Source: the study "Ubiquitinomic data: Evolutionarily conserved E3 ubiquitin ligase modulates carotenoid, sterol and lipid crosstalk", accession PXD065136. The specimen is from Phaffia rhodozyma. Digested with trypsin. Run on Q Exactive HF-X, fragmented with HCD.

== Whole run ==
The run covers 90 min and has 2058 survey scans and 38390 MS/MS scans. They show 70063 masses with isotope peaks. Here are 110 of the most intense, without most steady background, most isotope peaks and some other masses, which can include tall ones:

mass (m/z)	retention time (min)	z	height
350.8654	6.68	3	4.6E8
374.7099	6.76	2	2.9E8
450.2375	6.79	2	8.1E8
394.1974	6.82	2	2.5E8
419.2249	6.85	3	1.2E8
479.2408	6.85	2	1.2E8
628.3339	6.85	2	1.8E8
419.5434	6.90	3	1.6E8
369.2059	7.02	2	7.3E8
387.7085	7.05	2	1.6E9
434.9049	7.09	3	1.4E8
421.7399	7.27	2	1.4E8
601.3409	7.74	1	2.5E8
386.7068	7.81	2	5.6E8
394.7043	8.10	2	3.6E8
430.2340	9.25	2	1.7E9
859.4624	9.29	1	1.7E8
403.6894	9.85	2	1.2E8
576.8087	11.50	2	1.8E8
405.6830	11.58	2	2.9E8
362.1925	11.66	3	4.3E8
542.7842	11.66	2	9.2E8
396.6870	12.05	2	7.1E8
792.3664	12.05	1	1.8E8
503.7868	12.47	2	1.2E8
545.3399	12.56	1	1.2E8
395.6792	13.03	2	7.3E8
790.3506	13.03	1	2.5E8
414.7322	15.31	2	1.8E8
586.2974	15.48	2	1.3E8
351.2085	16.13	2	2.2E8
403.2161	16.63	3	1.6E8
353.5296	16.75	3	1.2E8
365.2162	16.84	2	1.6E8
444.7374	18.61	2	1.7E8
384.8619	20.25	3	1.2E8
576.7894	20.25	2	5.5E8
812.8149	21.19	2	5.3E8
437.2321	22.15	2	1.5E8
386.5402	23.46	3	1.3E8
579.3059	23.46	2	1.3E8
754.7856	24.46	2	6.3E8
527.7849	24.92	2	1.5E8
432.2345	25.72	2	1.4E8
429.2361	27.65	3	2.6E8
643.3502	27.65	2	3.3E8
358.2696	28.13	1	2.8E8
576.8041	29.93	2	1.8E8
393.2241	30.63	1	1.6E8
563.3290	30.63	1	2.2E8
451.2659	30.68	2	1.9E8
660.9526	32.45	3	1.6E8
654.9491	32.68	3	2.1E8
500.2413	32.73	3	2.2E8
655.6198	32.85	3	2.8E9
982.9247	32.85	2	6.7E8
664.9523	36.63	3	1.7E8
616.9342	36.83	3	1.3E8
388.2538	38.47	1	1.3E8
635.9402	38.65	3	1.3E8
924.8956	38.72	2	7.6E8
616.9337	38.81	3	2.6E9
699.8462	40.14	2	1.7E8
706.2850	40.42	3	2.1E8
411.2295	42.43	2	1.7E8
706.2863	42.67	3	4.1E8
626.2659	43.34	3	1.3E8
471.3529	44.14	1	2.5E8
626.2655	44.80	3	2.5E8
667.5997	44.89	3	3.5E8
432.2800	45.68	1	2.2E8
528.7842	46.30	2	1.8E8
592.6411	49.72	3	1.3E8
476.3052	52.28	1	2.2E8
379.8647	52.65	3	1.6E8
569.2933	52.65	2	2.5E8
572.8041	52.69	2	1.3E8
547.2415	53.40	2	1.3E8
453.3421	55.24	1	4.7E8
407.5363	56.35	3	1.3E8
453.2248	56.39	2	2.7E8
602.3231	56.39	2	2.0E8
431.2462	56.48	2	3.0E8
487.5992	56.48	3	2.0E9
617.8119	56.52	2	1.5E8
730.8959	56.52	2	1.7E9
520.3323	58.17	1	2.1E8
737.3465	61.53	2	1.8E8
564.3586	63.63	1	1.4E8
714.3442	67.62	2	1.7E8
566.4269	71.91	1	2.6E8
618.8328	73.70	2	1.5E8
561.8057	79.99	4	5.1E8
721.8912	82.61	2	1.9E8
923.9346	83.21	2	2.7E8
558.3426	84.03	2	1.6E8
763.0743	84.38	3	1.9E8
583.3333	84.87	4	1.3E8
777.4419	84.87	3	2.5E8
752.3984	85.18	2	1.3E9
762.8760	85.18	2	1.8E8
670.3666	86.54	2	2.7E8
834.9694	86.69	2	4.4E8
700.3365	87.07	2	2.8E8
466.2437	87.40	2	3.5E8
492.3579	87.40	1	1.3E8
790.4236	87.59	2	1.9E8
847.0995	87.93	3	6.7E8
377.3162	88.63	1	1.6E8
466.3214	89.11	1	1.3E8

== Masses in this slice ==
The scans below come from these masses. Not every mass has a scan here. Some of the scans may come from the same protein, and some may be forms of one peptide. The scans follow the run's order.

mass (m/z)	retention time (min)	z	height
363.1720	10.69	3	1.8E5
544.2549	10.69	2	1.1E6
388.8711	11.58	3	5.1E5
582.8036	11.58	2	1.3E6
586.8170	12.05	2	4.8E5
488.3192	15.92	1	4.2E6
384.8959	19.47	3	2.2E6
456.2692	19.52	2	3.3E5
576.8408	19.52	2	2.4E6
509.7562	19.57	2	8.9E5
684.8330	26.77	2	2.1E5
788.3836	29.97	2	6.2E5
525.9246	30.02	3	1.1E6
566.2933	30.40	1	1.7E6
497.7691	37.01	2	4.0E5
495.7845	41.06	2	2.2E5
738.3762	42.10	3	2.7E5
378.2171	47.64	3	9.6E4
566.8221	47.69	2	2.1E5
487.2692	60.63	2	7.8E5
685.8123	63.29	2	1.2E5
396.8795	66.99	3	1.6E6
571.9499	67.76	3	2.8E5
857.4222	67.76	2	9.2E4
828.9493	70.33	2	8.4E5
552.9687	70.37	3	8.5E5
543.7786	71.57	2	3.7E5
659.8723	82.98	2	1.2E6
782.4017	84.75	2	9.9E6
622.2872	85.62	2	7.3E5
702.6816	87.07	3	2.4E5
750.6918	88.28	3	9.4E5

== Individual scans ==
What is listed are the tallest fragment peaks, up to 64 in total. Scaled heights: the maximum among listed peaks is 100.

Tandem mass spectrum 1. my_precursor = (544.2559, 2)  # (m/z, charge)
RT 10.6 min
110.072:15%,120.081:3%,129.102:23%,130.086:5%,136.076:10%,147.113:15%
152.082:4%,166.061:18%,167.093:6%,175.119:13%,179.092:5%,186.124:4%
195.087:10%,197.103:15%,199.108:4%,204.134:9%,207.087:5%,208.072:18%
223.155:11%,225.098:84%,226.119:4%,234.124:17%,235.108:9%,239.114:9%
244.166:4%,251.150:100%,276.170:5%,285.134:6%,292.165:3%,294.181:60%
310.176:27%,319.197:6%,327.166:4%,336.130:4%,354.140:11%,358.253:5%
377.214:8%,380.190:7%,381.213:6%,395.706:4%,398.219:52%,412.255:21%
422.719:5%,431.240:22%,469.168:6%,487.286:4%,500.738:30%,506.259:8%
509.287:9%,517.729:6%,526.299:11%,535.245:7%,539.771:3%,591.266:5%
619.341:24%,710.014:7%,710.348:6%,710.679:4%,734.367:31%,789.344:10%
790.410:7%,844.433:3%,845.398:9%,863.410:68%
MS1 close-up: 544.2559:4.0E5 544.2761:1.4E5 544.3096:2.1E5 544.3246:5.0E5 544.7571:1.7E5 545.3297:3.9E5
Assigned peaks: [(225.098, "b_2"), (863.410, "y_7"), (734.367, "y_6"), (500.738, "y_8 2+"), (310.176, "y_5 2+"), (619.341, "y_5"), (110.072, "Imm-H"), (197.103, "a_2"), (175.119, "y_1"), (354.140, "b_3"), (845.398, "y_7-H2O"), (377.214, "y_3"), (506.259, "y_4"), (535.245, "parent-H2O 2+"), (469.168, "b_4"), (207.087, "b_2-H2O"), (336.130, "b_3-H2O")]
Top candidate: SHEDIETTR (near certain)

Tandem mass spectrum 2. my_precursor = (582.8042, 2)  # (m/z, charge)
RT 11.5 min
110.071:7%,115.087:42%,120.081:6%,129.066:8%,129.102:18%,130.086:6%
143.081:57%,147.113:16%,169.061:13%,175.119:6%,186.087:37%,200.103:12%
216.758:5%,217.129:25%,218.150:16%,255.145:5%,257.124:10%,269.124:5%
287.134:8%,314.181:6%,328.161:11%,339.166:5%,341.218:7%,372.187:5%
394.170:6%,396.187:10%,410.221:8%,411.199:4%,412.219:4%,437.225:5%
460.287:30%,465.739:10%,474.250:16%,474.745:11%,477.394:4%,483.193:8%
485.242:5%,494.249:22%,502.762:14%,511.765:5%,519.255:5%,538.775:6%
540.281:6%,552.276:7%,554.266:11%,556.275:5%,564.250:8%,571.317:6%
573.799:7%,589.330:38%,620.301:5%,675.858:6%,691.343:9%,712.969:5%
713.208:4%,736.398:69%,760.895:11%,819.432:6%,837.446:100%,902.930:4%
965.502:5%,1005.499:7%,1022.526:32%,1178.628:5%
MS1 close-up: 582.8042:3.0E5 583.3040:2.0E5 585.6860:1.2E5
Assigned peaks: [(837.446, "y_6"), (736.398, "y_5"), (143.081, "b_2"), (115.087, "a_2"), (589.330, "y_4"), (186.087, "int(GQ)"), (1022.526, "y_8"), (460.287, "y_3"), (129.102, "y_1-H2O"), (147.113, "y_1"), (218.150, "y_2"), (474.250, "y_7-H2O 2+"), (502.762, "y_8-H2O 2+"), (200.103, "b_3"), (328.161, "b_4"), (474.745, "y_7-NH3 2+"), (257.124, "int(AGQ)"), (410.221, "y_6-H2O 2+"), (287.134, "int(GQT)"), (129.066, "int(AG)"), (573.799, "parent-H2O 2+"), (1005.499, "y_8-NH3"), (120.081, "Imm-F"), (819.432, "y_6-H2O"), (538.775, "y_9-NH3 2+"), (314.181, "int(K[GG]A)"), (130.086, "y_1-NH3"), (571.317, "y_4-H2O"), (519.255, "int(FEK[GG])"), (269.124, "int(GQT-H2O)"), (965.502, "y_7"), (372.187, "int(EK[GG])"), (620.301, "int(TFEK[GG])"), (511.765, "y_8 2+"), (411.199, "b_5-H2O")]
Top candidate: AAGQTFEK[GG]AK (near certain)

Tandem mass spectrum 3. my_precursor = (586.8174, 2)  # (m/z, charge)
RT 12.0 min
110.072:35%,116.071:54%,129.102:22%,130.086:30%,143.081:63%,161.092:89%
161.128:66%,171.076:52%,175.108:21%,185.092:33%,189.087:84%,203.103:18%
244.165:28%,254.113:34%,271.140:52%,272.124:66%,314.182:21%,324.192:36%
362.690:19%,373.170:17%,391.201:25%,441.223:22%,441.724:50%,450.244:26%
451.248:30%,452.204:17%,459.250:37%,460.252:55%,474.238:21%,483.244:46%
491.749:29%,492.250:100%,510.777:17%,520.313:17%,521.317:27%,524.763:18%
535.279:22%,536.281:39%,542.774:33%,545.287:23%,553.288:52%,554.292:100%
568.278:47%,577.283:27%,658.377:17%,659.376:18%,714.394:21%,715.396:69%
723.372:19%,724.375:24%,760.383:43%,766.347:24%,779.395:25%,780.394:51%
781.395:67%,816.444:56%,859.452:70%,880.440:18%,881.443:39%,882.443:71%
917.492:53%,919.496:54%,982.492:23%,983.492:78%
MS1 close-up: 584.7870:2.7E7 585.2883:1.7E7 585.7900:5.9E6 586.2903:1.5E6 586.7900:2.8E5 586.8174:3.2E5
Assigned peaks: [(859.452, "y_8"), (760.383, "y_7"), (130.086, "y_1-NH3"), (129.102, "y_1-H2O"), (314.182, "b_2")]
Top candidate: AK[GG]VEAAENVK (toss-up)

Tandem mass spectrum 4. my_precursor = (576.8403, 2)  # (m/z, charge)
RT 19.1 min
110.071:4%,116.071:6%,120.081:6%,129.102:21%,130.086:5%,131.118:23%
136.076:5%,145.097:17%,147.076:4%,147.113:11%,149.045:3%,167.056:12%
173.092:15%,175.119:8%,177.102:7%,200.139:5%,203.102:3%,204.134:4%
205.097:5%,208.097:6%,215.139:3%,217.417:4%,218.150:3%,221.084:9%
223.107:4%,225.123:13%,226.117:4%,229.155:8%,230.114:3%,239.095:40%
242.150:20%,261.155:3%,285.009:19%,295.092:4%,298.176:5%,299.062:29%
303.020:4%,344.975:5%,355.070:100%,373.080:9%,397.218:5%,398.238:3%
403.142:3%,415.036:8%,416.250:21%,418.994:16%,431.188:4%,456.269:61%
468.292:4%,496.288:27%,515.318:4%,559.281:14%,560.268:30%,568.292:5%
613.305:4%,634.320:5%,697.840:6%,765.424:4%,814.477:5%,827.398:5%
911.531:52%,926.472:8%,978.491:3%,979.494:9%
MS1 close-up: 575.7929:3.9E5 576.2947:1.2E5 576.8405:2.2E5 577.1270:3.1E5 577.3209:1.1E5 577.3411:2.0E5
Assigned peaks: [(456.269, "y_8 2+"), (911.531, "y_8"), (496.288, "int(PGK[GG]V)"), (129.102, "y_1-H2O"), (416.250, "y_4"), (242.150, "b_2"), (225.123, "b_2-NH3"), (147.113, "y_1"), (130.086, "y_1-NH3"), (298.176, "int(VPT)"), (814.477, "y_7"), (397.218, "int(PGK[GG])"), (200.139, "y_2-H2O"), (515.318, "y_5"), (218.150, "y_2"), (398.238, "y_4-H2O")]
Top candidate: LQPGK[GG]VPTAK (near certain)

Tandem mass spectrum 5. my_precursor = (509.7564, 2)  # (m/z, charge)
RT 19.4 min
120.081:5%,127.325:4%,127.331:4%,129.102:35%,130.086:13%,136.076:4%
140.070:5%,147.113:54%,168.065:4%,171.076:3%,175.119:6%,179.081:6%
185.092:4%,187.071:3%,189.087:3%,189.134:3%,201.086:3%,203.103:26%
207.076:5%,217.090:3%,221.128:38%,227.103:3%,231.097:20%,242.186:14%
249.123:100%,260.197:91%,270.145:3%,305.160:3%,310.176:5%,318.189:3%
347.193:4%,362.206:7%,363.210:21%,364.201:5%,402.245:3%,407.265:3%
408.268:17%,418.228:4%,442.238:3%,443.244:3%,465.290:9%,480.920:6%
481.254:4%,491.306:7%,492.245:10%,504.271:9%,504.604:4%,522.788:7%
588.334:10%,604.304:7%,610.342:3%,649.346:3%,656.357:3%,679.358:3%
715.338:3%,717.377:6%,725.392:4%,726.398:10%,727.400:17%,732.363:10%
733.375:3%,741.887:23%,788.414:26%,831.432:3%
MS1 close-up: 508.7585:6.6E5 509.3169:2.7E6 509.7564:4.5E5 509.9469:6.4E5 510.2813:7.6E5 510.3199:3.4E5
Assigned peaks: [(147.113, "y_1"), (129.102, "y_1-H2O"), (203.103, "a_2"), (788.414, "y_8"), (231.097, "b_2"), (130.086, "y_1-NH3"), (588.334, "y_6"), (717.377, "y_7"), (347.193, "y_3"), (418.228, "y_4")]
Top candidate: TEAEGLAAEK (near certain)

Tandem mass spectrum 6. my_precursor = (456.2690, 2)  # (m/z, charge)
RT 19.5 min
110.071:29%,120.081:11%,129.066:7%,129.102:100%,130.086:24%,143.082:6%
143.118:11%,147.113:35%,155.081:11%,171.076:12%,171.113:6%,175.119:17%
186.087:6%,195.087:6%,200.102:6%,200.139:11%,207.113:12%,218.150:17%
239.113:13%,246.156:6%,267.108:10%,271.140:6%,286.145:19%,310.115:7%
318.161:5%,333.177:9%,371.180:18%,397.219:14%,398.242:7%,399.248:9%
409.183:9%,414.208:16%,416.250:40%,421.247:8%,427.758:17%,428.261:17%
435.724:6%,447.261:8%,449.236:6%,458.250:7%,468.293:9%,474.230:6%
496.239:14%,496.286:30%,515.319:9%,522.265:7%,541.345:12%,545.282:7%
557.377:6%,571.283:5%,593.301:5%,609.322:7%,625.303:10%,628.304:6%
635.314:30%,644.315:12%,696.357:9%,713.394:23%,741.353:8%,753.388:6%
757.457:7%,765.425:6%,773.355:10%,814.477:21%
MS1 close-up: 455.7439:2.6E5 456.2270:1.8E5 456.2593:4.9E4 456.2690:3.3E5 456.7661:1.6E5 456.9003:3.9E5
Compared with scan 4, the neutral mass is about 241.14 Da lighter. The two peak together, so the shorter may have broken off the longer in the ion source. Shared peaks include that scan's y_1, y_2, y_4, y_5 and y_7.
Assigned peaks: [(129.102, "y_1-H2O"), (416.250, "y_4"), (147.113, "y_1"), (496.286, "b_4"), (130.086, "y_1-NH3"), (814.477, "y_7"), (218.150, "y_2"), (397.219, "b_3"), (155.081, "b_2"), (200.139, "y_2-H2O"), (515.319, "y_5"), (468.293, "a_4"), (447.261, "parent-H2O 2+"), (757.457, "y_6"), (398.242, "y_4-H2O"), (765.425, "b_7")]
Top candidate: PGK[GG]VPTAK (near certain)

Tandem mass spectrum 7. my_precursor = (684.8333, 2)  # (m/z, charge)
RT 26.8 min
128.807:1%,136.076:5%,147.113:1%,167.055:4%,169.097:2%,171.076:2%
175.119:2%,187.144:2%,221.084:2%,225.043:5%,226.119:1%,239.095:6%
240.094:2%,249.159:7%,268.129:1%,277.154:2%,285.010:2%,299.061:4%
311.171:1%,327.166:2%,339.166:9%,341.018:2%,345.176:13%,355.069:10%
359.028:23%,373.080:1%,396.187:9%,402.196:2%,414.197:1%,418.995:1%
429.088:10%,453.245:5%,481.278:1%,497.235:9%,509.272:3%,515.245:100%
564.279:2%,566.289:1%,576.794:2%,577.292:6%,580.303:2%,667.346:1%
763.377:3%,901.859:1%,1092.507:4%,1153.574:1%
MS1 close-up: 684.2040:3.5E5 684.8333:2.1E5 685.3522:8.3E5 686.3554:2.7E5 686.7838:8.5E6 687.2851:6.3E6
Assigned peaks: [(249.159, "a_2"), (136.076, "Imm-Y"), (1092.507, "y_10"), (763.377, "y_7"), (277.154, "b_2"), (564.279, "y_5"), (147.113, "y_1")]
Top candidate: YLSNQAQSQMAK (very likely)

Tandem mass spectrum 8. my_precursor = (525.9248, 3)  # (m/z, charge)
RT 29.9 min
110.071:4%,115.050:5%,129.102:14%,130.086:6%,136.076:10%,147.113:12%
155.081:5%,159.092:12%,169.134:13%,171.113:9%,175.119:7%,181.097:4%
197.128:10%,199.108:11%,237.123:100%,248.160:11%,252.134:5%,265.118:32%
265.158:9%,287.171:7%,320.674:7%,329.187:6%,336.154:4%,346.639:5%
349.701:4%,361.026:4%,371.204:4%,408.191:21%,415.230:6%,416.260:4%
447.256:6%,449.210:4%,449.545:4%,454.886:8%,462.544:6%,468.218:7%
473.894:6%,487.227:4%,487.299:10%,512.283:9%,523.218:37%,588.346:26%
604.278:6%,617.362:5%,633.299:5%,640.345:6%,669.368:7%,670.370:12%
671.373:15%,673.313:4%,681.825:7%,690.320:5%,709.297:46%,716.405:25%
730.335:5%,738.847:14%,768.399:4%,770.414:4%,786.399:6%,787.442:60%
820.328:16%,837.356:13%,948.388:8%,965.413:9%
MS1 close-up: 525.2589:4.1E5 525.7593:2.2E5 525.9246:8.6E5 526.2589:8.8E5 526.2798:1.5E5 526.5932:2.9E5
Assigned peaks: [(709.297, "y_5"), (523.218, "y_4"), (408.191, "y_3"), (820.328, "y_6-NH3"), (738.847, "y_11 2+"), (129.102, "y_1-H2O"), (169.134, "a_2"), (837.356, "y_6"), (147.113, "y_1"), (159.092, "Imm-W"), (248.160, "y_2"), (197.128, "b_2"), (965.413, "y_7"), (512.283, "int(PTAK[GG])"), (948.388, "y_7-NH3"), (604.278, "y_8 2+"), (640.345, "int(PTAK[GG]Q)"), (415.230, "int(TAK[GG])"), (130.086, "y_1-NH3"), (730.335, "y_11-NH3 2+"), (690.320, "y_10 2+"), (346.639, "y_5-NH3 2+"), (768.399, "int(PTAK[GG]QQ)")]
Top candidate: VPTAK[GG]QQWDC[Carbamidomethyl]TK (near certain)

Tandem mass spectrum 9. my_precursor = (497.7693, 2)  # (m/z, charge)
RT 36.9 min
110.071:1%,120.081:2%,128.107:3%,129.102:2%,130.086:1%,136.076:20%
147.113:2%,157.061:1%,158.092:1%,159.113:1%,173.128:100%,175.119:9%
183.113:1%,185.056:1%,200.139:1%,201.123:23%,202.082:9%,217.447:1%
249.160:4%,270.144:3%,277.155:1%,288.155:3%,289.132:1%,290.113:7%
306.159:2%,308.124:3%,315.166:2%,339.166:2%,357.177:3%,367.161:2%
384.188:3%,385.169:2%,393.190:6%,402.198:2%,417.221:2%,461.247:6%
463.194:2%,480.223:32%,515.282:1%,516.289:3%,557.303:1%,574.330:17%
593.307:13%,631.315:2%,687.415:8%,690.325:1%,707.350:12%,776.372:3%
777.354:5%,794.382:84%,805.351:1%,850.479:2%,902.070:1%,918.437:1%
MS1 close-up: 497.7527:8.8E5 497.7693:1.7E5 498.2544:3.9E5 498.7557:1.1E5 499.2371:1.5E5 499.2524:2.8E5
Assigned peaks: [(136.076, "Imm-Y"), (574.330, "y_5"), (175.119, "y_1"), (687.415, "y_6"), (290.113, "b_3-H2O"), (461.247, "y_4"), (308.124, "b_3"), (850.479, "y_7"), (158.092, "y_1-NH3"), (557.303, "y_5-NH3")]
Top candidate: GSYIINTAR (near certain)
Probably mixed in: SISNISSMR, charge 2, m/z 497.75; its peaks: b_2 201.123, b_3 288.155, y_2 306.159, y_3 393.190, b_4 402.198, y_4 480.223, b_5 515.282, y_5 593.307, y_6 707.350, y_7 794.382

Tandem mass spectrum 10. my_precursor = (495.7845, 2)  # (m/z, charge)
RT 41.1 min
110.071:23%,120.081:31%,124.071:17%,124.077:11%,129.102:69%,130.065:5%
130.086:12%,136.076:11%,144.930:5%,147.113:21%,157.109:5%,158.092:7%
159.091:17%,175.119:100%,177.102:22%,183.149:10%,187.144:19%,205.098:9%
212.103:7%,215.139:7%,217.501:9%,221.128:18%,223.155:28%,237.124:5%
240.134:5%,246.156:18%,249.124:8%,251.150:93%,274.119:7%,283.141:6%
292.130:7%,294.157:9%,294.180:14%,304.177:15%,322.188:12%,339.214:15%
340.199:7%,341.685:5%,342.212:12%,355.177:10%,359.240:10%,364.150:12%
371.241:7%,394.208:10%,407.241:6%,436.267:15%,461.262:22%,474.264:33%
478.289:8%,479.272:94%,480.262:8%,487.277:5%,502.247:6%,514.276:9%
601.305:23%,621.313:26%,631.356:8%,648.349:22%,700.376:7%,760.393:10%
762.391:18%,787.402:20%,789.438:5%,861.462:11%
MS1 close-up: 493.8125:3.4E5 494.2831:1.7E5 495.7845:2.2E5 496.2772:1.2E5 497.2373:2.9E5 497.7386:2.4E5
Assigned peaks: [(129.102, "y_1-H2O"), (120.081, "Imm-F"), (648.349, "y_5"), (147.113, "y_1"), (762.391, "y_6"), (159.091, "Imm-W"), (294.180, "y_2"), (130.086, "y_1-NH3"), (342.212, "b_3"), (861.462, "y_7"), (480.262, "y_3")]
Top candidate: KVNPAWFK via the M+1 peak (very likely)

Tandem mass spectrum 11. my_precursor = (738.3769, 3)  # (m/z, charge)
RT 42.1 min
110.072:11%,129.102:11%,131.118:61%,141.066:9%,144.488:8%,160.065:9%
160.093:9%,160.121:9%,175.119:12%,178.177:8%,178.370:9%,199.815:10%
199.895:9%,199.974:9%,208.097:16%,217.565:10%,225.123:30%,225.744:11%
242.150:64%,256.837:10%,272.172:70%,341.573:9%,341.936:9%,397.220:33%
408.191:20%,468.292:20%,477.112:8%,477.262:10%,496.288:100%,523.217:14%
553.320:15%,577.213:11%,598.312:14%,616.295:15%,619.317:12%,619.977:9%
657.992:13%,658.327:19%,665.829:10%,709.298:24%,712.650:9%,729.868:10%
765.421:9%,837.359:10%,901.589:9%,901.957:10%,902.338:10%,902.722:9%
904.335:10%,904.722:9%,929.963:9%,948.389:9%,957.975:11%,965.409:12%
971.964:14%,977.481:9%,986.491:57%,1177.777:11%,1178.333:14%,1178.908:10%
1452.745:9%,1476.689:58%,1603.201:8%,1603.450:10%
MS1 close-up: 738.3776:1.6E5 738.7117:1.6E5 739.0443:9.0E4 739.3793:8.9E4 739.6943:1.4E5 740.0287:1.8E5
Assigned peaks: [(496.288, "int(PGK[GG]V)"), (242.150, "b_2"), (1476.689, "y_11"), (986.491, "y_15 2+"), (397.220, "int(PGK[GG])"), (225.123, "b_2-NH3"), (709.298, "y_5"), (408.191, "y_3"), (658.327, "y_15 3+ 13C"), (523.217, "y_4"), (657.992, "y_15 3+"), (965.409, "y_7"), (129.102, "y_1-H2O"), (837.359, "y_6"), (948.389, "y_7-NH3"), (977.481, "y_15-H2O 2+")]
Top candidate: LQPGK[GG]VPTAK[GG]QQWDC[Carbamidomethyl]TK (long shot)

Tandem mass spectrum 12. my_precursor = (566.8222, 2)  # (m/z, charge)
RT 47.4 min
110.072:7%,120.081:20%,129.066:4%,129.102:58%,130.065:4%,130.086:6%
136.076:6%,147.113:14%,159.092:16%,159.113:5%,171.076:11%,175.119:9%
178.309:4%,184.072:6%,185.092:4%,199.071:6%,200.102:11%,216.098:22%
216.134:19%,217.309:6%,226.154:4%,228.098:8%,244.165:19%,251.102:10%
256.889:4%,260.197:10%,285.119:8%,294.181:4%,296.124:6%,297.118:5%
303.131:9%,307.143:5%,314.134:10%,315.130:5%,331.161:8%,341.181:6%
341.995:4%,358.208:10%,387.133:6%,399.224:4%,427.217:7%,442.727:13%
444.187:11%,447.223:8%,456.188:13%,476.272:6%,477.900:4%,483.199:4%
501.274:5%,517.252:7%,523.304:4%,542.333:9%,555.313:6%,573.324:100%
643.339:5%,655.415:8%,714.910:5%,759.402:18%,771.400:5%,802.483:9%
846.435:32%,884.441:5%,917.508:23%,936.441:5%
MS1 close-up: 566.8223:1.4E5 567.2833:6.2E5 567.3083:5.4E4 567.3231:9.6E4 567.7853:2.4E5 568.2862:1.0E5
Assigned peaks: [(129.102, "y_1-H2O"), (917.508, "y_8"), (120.081, "Imm-F"), (244.165, "y_2"), (216.134, "b_2"), (147.113, "y_1"), (358.208, "y_3"), (314.134, "b_3-NH3"), (802.483, "y_7"), (542.333, "y_5"), (655.415, "y_6"), (331.161, "b_3"), (447.223, "int(DFLA)"), (130.086, "y_1-NH3"), (341.181, "y_3-NH3"), (523.304, "y_9 2+"), (226.154, "y_2-H2O")]
Top candidate: SKDFLAINPK (near certain)

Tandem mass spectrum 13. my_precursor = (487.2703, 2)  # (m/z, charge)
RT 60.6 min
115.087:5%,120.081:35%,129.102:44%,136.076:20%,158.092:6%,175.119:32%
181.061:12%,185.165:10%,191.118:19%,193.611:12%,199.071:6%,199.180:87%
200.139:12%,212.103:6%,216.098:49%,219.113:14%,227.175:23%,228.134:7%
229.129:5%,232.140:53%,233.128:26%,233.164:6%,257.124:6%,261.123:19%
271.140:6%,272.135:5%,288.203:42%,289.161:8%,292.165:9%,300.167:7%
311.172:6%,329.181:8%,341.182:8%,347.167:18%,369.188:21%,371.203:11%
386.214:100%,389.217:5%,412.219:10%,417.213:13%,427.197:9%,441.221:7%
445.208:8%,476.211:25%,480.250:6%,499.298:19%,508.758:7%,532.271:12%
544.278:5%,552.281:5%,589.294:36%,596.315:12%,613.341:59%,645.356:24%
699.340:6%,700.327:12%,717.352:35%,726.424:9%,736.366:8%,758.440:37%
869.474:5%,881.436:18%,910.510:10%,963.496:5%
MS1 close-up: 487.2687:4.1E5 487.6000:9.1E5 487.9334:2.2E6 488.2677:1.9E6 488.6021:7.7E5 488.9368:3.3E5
Assigned peaks: [(216.098, "b_2"), (288.203, "y_2"), (758.440, "y_6"), (175.119, "y_1"), (645.356, "y_5"), (532.271, "y_4"), (329.181, "b_3"), (311.172, "b_3-H2O"), (199.071, "b_2-NH3"), (158.092, "y_1-NH3"), (869.474, "y_7-NH3")]
Top candidate: SQLLEDLR (near certain)

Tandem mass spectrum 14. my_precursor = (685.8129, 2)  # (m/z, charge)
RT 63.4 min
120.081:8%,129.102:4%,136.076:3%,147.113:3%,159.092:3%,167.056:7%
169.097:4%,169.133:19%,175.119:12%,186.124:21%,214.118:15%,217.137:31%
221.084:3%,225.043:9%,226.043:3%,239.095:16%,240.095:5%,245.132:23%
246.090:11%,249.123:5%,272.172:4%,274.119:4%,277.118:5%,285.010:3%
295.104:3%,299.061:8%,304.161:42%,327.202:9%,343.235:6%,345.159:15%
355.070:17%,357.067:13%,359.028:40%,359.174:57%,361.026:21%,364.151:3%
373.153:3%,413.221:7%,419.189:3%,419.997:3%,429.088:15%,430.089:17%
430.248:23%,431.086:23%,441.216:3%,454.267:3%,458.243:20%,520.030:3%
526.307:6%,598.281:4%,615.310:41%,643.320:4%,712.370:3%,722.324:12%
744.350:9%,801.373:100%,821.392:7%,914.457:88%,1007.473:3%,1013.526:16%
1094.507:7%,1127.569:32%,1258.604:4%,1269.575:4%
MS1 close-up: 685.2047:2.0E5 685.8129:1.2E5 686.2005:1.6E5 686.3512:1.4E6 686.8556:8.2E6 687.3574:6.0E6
Assigned peaks: [(722.324, "y_6"), (175.119, "y_1"), (120.081, "Imm-F"), (821.392, "y_7"), (1094.507, "y_9"), (249.123, "a_2"), (277.118, "b_2"), (364.151, "b_3"), (159.092, "Imm-W"), (1007.473, "y_8")]
Top candidate: FESWVSSC[Carbamidomethyl]VNR (very likely)

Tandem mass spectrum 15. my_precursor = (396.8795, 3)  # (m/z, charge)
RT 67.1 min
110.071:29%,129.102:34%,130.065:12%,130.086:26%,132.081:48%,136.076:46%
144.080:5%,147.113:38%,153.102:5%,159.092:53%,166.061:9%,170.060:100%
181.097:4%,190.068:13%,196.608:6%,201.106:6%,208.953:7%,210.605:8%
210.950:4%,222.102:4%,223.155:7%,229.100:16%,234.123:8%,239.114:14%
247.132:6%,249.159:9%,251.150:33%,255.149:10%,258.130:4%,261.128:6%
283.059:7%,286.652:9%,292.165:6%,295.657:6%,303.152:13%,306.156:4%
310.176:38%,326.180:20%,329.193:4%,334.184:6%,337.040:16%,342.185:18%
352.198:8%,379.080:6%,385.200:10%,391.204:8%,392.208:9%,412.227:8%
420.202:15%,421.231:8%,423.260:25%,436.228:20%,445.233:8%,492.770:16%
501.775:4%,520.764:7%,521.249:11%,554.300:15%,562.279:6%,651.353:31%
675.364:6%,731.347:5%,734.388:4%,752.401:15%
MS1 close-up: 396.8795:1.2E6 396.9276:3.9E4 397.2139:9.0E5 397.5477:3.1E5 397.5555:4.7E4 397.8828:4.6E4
Assigned peaks: [(159.092, "Imm-W"), (136.076, "Imm-Y"), (310.176, "y_2"), (147.113, "y_1"), (129.102, "y_1-H2O"), (251.150, "int(LH)"), (651.353, "y_5"), (110.071, "Imm-H"), (130.086, "y_1-NH3"), (423.260, "y_3"), (326.180, "y_5 2+"), (436.228, "y_7-H2O 2+"), (342.185, "int(PML)"), (492.770, "y_8-H2O 2+"), (229.100, "int(PM)"), (554.300, "y_4"), (752.401, "y_6"), (239.114, "int(HT)"), (352.198, "int(LHT)"), (445.233, "y_7 2+"), (391.204, "parent-NH3 3+"), (223.155, "int(LH-CO)"), (292.165, "y_2-H2O"), (201.106, "int(PM-CO)"), (501.775, "y_8 2+"), (734.388, "y_6-H2O")]
Top candidate: WLHTPMLYK (near certain)

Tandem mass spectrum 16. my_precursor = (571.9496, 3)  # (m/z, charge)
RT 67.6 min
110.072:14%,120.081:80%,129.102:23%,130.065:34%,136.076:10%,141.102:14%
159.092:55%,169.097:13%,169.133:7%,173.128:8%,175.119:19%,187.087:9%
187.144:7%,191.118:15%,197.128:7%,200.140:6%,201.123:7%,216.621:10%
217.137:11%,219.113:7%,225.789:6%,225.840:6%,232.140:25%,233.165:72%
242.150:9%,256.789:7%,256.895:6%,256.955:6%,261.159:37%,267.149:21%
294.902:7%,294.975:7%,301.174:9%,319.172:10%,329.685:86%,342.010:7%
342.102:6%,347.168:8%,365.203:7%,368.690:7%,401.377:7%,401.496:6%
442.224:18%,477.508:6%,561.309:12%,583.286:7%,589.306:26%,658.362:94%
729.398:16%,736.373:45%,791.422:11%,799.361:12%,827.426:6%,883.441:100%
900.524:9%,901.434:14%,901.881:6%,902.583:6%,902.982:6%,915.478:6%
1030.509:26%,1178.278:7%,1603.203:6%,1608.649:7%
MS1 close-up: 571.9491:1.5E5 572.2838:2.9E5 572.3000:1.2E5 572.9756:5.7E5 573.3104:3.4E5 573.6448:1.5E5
Assigned peaks: [(658.362, "y_5"), (329.685, "y_5 2+"), (159.092, "Imm-W"), (175.119, "y_1"), (729.398, "y_6"), (141.102, "a_2"), (169.097, "b_2"), (799.361, "b_7"), (561.309, "y_4"), (319.172, "y_3"), (365.203, "y_6 2+"), (583.286, "b_5"), (915.478, "y_7")]
Top candidate: APVWESEWAPK[GG]GSR (near certain)

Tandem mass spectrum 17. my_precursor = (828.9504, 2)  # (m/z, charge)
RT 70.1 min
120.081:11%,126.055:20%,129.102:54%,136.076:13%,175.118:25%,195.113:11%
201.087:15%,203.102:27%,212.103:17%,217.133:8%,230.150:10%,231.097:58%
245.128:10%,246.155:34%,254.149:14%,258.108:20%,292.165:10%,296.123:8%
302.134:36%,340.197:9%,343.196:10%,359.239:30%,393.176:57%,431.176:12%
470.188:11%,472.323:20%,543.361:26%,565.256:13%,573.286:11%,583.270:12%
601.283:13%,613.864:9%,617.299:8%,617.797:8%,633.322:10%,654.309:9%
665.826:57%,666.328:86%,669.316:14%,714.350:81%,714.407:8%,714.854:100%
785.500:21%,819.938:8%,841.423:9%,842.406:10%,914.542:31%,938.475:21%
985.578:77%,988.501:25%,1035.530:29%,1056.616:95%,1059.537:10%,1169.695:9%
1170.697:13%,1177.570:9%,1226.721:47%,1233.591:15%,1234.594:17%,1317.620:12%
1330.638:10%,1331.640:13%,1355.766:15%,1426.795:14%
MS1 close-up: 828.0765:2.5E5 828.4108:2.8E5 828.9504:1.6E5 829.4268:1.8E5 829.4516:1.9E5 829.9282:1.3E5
Compared with scan 5, the neutral mass is about 638.39 Da heavier. The peaks in common include that scan's b_2. Shifted by that mass: that scan's y_1 to 785.500 (y_6 here), y_3 to 985.578 (y_8 here), y_4 to 1056.616 (y_9 here), y_6 to 1226.721 (y_11 here), y_7 to 1355.766 (y_12 here).
Assigned peaks: [(1056.616, "y_9"), (985.578, "y_8"), (231.097, "b_2"), (1226.721, "y_11"), (302.134, "b_3"), (246.155, "y_2"), (914.542, "y_7"), (359.239, "y_3"), (203.102, "a_2"), (543.361, "y_5"), (175.118, "y_1"), (785.500, "y_6"), (472.323, "y_4"), (258.108, "int(AEG)"), (1355.766, "y_12"), (201.087, "int(EA)"), (1426.795, "y_13"), (601.283, "b_6"), (1170.697, "y_10 13C"), (431.176, "b_4"), (583.270, "b_6-H2O"), (470.188, "b_5-H2O"), (573.286, "a_6"), (1169.695, "y_10"), (654.309, "b_7-H2O"), (613.864, "y_11 2+"), (819.938, "parent-H2O 2+")]
Top candidate: TEAEGLAAEK[GG]ALLAR (near certain)

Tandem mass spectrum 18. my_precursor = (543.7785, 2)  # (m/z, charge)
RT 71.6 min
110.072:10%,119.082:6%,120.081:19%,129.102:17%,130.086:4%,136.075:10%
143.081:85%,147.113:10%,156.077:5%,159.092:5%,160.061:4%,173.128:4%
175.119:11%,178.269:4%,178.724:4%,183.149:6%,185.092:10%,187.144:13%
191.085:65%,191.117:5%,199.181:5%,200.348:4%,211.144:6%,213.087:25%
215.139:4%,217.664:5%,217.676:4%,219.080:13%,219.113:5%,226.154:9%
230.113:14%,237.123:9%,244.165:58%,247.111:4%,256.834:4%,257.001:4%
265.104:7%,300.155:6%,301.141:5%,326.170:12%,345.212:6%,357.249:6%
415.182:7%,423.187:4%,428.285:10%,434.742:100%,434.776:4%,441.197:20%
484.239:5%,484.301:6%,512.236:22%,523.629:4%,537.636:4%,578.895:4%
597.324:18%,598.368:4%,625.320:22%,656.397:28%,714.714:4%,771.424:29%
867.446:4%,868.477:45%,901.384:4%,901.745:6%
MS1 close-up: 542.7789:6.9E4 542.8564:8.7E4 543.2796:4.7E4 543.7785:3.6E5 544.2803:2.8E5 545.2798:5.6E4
Assigned peaks: [(434.742, "y_8 2+"), (191.085, "a_2"), (244.165, "y_2"), (868.477, "y_8"), (771.424, "y_7"), (656.397, "y_6"), (213.087, "int(PD)"), (625.320, "int(PDLDAL)"), (512.236, "int(PDLDA)"), (441.197, "int(PDLD)"), (129.102, "y_1-H2O"), (219.080, "b_2"), (326.170, "int(PDL)"), (428.285, "y_4"), (147.113, "y_1"), (185.092, "int(PD-CO)"), (226.154, "y_2-H2O"), (415.182, "int(DLDA)"), (183.149, "int(LP-CO)"), (357.249, "y_3"), (300.155, "int(LDA)"), (211.144, "int(LP)"), (130.086, "y_1-NH3")]
Top candidate: SMPDLDALPK (near certain)

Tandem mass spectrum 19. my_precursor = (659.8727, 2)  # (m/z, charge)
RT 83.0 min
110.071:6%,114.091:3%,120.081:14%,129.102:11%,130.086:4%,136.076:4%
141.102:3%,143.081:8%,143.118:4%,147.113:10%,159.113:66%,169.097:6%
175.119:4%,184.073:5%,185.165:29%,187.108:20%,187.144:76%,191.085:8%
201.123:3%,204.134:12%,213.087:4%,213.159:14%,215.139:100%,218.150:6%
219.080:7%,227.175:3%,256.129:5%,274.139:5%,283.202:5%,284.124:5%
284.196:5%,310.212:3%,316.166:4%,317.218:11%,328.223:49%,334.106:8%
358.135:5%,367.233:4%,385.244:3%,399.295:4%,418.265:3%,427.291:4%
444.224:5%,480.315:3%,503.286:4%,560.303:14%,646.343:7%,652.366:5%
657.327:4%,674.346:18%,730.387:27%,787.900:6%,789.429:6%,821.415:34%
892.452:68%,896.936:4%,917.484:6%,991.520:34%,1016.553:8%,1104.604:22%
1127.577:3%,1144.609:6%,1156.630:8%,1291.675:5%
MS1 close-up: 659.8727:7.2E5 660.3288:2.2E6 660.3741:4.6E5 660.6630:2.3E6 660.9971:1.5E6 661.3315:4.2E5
Assigned peaks: [(215.139, "b_2"), (187.144, "a_2"), (892.452, "y_9"), (328.223, "b_3"), (991.520, "y_10"), (821.415, "y_8"), (185.165, "int(LV-CO)"), (1104.604, "y_11"), (187.108, "y_2-NH3"), (674.346, "y_7"), (560.303, "y_6"), (213.159, "int(LV)"), (120.081, "Imm-F"), (204.134, "y_2"), (129.102, "y_1-H2O"), (317.218, "y_3"), (147.113, "y_1"), (284.196, "int(LVA)"), (358.135, "int(NGGE)"), (427.291, "b_4"), (130.086, "y_1-NH3"), (399.295, "a_4"), (503.286, "y_5"), (657.327, "y_7-NH3"), (227.175, "int(LL)"), (480.315, "b_5-H2O"), (310.212, "b_3-H2O")]
Top candidate: TLLVAFNGGEIGK (near certain)
Probably mixed in: SVSMDPAFQVQHSFSLAK, charge 3, m/z 660.33; its peaks: y_2 218.150, b_3 274.139, y_4 418.265, y_6 652.366, y_7 789.429, y_8 917.484, y_9 1016.553, y_10 1144.609, y_11 1291.675

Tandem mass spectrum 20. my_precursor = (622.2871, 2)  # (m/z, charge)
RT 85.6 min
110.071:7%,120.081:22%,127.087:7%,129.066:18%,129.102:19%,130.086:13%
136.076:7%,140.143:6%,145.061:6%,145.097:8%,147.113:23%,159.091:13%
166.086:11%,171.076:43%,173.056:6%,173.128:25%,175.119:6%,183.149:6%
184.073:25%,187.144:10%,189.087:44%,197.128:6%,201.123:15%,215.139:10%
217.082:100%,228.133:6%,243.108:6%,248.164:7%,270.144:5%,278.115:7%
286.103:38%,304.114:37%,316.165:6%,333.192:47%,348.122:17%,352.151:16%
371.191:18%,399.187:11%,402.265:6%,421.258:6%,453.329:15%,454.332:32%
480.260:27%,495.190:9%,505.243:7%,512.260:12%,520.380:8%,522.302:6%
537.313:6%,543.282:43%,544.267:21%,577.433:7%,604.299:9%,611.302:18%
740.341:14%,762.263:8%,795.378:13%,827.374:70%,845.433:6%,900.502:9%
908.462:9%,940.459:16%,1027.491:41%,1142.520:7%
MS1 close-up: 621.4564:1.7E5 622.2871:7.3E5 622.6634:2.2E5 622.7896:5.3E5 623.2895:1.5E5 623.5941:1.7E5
Assigned peaks: [(217.082, "b_2"), (827.374, "y_6"), (333.192, "y_2"), (189.087, "a_2"), (1027.491, "y_8"), (286.103, "b_3-H2O"), (304.114, "b_3"), (480.260, "y_3"), (173.128, "int(SL-CO)"), (147.113, "y_1"), (120.081, "Imm-F"), (129.102, "y_1-H2O"), (611.302, "y_4"), (348.122, "int(SEM)"), (940.459, "y_7"), (201.123, "int(SL)"), (740.341, "y_5"), (130.086, "y_1-NH3"), (159.091, "Imm-W"), (399.187, "b_4-H2O"), (495.190, "int(SEMF)"), (505.243, "y_8-H2O 2+"), (1142.520, "y_9"), (316.165, "y_2-NH3")]
Top candidate: TDSLSEMFWK (near certain)

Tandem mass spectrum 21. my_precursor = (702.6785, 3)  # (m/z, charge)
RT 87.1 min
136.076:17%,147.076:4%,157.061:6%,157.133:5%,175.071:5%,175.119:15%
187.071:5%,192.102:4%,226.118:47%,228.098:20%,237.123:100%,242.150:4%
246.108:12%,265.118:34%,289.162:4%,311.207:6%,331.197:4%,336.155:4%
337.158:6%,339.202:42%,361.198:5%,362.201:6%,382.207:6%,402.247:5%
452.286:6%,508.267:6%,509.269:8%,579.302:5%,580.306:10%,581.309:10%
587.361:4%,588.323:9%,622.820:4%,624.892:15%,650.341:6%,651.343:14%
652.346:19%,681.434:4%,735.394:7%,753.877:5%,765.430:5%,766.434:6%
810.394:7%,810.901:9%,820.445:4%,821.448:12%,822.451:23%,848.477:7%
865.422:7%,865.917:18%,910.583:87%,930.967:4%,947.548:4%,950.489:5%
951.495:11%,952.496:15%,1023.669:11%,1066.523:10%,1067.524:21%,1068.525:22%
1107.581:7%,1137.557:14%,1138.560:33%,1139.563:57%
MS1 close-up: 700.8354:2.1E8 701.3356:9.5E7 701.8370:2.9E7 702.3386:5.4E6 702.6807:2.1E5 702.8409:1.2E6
Assigned peaks: [(228.098, "b_3-H2O"), (865.917, "y_14-NH3 2+"), (175.119, "y_1"), (246.108, "b_3"), (588.323, "y_4"), (810.901, "y_13 2+ 13C"), (848.477, "y_6"), (735.394, "y_5"), (1107.581, "y_8"), (810.394, "y_13 2+"), (157.061, "b_2-H2O"), (402.247, "y_3"), (175.071, "b_2"), (289.162, "y_2"), (930.967, "y_15 2+"), (947.548, "y_7"), (147.076, "a_2"), (622.820, "y_9 2+")]
Top candidate: SSAIQNGGFHC[Carbamidomethyl]VLFWINR (very likely)

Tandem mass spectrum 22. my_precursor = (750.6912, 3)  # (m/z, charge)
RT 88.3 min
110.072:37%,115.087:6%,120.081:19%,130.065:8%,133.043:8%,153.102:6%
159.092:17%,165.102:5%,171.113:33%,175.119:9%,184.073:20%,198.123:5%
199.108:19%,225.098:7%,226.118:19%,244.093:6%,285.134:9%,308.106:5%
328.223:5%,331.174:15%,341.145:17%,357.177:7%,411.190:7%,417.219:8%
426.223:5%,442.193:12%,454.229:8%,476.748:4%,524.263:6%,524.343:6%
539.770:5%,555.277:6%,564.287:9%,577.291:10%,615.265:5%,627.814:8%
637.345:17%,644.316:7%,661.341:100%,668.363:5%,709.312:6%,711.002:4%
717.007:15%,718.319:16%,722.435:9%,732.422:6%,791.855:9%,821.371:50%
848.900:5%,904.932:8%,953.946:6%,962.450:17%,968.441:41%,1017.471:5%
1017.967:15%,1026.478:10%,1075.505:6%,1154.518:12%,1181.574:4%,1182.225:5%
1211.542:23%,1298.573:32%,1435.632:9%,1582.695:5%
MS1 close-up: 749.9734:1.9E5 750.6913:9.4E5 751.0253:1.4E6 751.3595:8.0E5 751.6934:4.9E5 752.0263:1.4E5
Assigned peaks: [(661.341, "y_5"), (821.371, "y_6"), (968.441, "y_7"), (110.072, "Imm-H"), (171.113, "a_2"), (1298.573, "y_10"), (1211.542, "y_9"), (199.108, "b_2"), (120.081, "Imm-F"), (226.118, "int(PQ)"), (341.145, "int(PQD)"), (962.450, "y_15 2+"), (159.092, "Imm-W"), (718.319, "y_11 2+"), (1017.967, "y_16-NH3 2+"), (717.007, "y_17 3+"), (331.174, "y_5 2+"), (1154.518, "y_8"), (442.193, "b_4"), (1026.478, "y_16 2+"), (791.855, "y_12 2+"), (175.119, "y_1"), (285.134, "int(FH)"), (564.287, "y_4"), (1435.632, "y_11"), (904.932, "y_14 2+"), (417.219, "y_3"), (454.229, "int(PQDL)"), (133.043, "Imm-C(cam)"), (357.177, "int(QDL)"), (644.316, "y_5-NH3"), (411.190, "y_6 2+"), (225.098, "int(HS)"), (709.312, "y_11-H2O 2+"), (555.277, "b_5"), (953.946, "y_15-NH3 2+"), (244.093, "int(QD)"), (198.123, "int(PQ-CO)"), (1582.695, "y_12"), (668.363, "b_6"), (539.770, "b_10-H2O 2+"), (1017.471, "y_16-H2O 2+"), (308.106, "int(FC[Carbamidomethyl])"), (476.748, "b_8 2+")]
Top candidate: TPQDLIFHSGWFC[Carbamidomethyl]PFNQR (near certain)

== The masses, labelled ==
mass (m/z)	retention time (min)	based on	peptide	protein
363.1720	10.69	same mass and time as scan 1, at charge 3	SHEDIETTR	Succinate dehydrogenase assembly factor 2, mitochondrial (A0A0F7SSN9)
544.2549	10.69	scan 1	SHEDIETTR	Succinate dehydrogenase assembly factor 2, mitochondrial (A0A0F7SSN9)
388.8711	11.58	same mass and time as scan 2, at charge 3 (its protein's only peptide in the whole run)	AAGQTFEK[GG]AK	Secretory carrier membrane protein (A0A0F7SFR6) (rests on one peptide)
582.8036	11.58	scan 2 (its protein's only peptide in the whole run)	AAGQTFEK[GG]AK	Secretory carrier membrane protein (A0A0F7SFR6) (rests on one peptide)
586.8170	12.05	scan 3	AK[GG]VEAAENVK (uncertain)	C-4 methyl sterol oxidase (A0A0F7ST33), if the peptide is right
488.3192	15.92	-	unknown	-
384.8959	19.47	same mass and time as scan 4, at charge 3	LQPGK[GG]VPTAK	C-4 methyl sterol oxidase (A0A0F7ST33)
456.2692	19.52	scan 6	PGK[GG]VPTAK	C-4 methyl sterol oxidase (A0A0F7ST33)
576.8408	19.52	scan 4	LQPGK[GG]VPTAK	C-4 methyl sterol oxidase (A0A0F7ST33)
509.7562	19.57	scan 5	TEAEGLAAEK	C-4 methyl sterol oxidase (A0A0F7ST33)
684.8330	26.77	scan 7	YLSNQAQSQMAK	Glutathione-s-transferase (A0A0F7SQA3)
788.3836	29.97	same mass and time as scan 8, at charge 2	VPTAK[GG]QQWDC[Carbamidomethyl]TK	C-4 methyl sterol oxidase (A0A0F7ST33)
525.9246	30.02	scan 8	VPTAK[GG]QQWDC[Carbamidomethyl]TK	C-4 methyl sterol oxidase (A0A0F7ST33)
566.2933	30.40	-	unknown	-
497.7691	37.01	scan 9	GSYIINTAR	Glyoxylate/hydroxypyruvate reductase (D-isomer-specific 2-hydroxy acid dehydrogenase superfamily) (A0A0F7SGK6)
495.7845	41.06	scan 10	KVNPAWFK via the M+1 peak	Glutathione-s-transferase (A0A0F7SQA3)
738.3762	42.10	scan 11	LQPGK[GG]VPTAK[GG]QQWDC[Carbamidomethyl]TK (only a guess)	C-4 methyl sterol oxidase (A0A0F7ST33), if the peptide is right
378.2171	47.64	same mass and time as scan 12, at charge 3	SKDFLAINPK	Glutathione-s-transferase (A0A0F7SQA3)
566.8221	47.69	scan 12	SKDFLAINPK	Glutathione-s-transferase (A0A0F7SQA3)
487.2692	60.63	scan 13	SQLLEDLR	Succinate dehydrogenase assembly factor 2, mitochondrial (A0A0F7SSN9)
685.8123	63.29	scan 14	FESWVSSC[Carbamidomethyl]VNR	Glutathione-s-transferase (A0A0F7SQA3)
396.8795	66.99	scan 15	WLHTPMLYK	C-4 methyl sterol oxidase (A0A0F7ST33)
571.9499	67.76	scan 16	APVWESEWAPK[GG]GSR	Thioredoxin-like fold (A0A0F7SF05)
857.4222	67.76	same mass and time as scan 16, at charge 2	APVWESEWAPK[GG]GSR	Thioredoxin-like fold (A0A0F7SF05)
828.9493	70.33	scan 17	TEAEGLAAEK[GG]ALLAR	C-4 methyl sterol oxidase (A0A0F7ST33)
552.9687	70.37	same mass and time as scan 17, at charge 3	TEAEGLAAEK[GG]ALLAR	C-4 methyl sterol oxidase (A0A0F7ST33)
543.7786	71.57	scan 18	SMPDLDALPK	Succinate dehydrogenase assembly factor 2, mitochondrial (A0A0F7SSN9)
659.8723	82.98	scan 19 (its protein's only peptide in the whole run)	TLLVAFNGGEIGK	26S proteasome regulatory complex, subunit RPN9/PSMD13 (A0A0F7SXN3) (rests on one peptide)
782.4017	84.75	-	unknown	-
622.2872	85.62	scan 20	TDSLSEMFWK	Thioredoxin-like fold (A0A0F7SF05)
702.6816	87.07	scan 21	SSAIQNGGFHC[Carbamidomethyl]VLFWINR	Glyoxylate/hydroxypyruvate reductase (D-isomer-specific 2-hydroxy acid dehydrogenase superfamily) (A0A0F7SGK6)
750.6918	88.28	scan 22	TPQDLIFHSGWFC[Carbamidomethyl]PFNQR	Glutathione-s-transferase (A0A0F7SQA3)

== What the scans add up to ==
- Scans 1, 13 and 18: 3 peptides of Succinate dehydrogenase assembly factor 2, mitochondrial (A0A0F7SSN9, Phaffia rhodozyma). These scans cover residues 76-84, 150-157 and 169-178 of its 183 residues.
- Scans 4, 5, 6, 8, 15 and 17: 6 peptides of C-4 methyl sterol oxidase (A0A0F7ST33, Phaffia rhodozyma). These scans cover residues 87-103, 163-171 and 323-337 of its 378 residues. Scans 3 and 11 may belong here too.
- Scans 7, 10, 12, 14 and 22: 5 peptides of Glutathione-s-transferase (A0A0F7SQA3, Phaffia rhodozyma). These scans cover residues 25-42, 65-74, 128-135, 205-215 and 235-246 of its 255 residues.
- Scans 9 and 21: 2 peptides of Glyoxylate/hydroxypyruvate reductase (D-isomer-specific 2-hydroxy acid dehydrogenase superfamily) (A0A0F7SGK6, Phaffia rhodozyma). These scans cover residues 49-66 and 255-263 of its 348 residues.
- Scans 16 and 20: 2 peptides of Thioredoxin-like fold (A0A0F7SF05, Phaffia rhodozyma). These scans cover residues 120-129 and 210-223 of its 326 residues.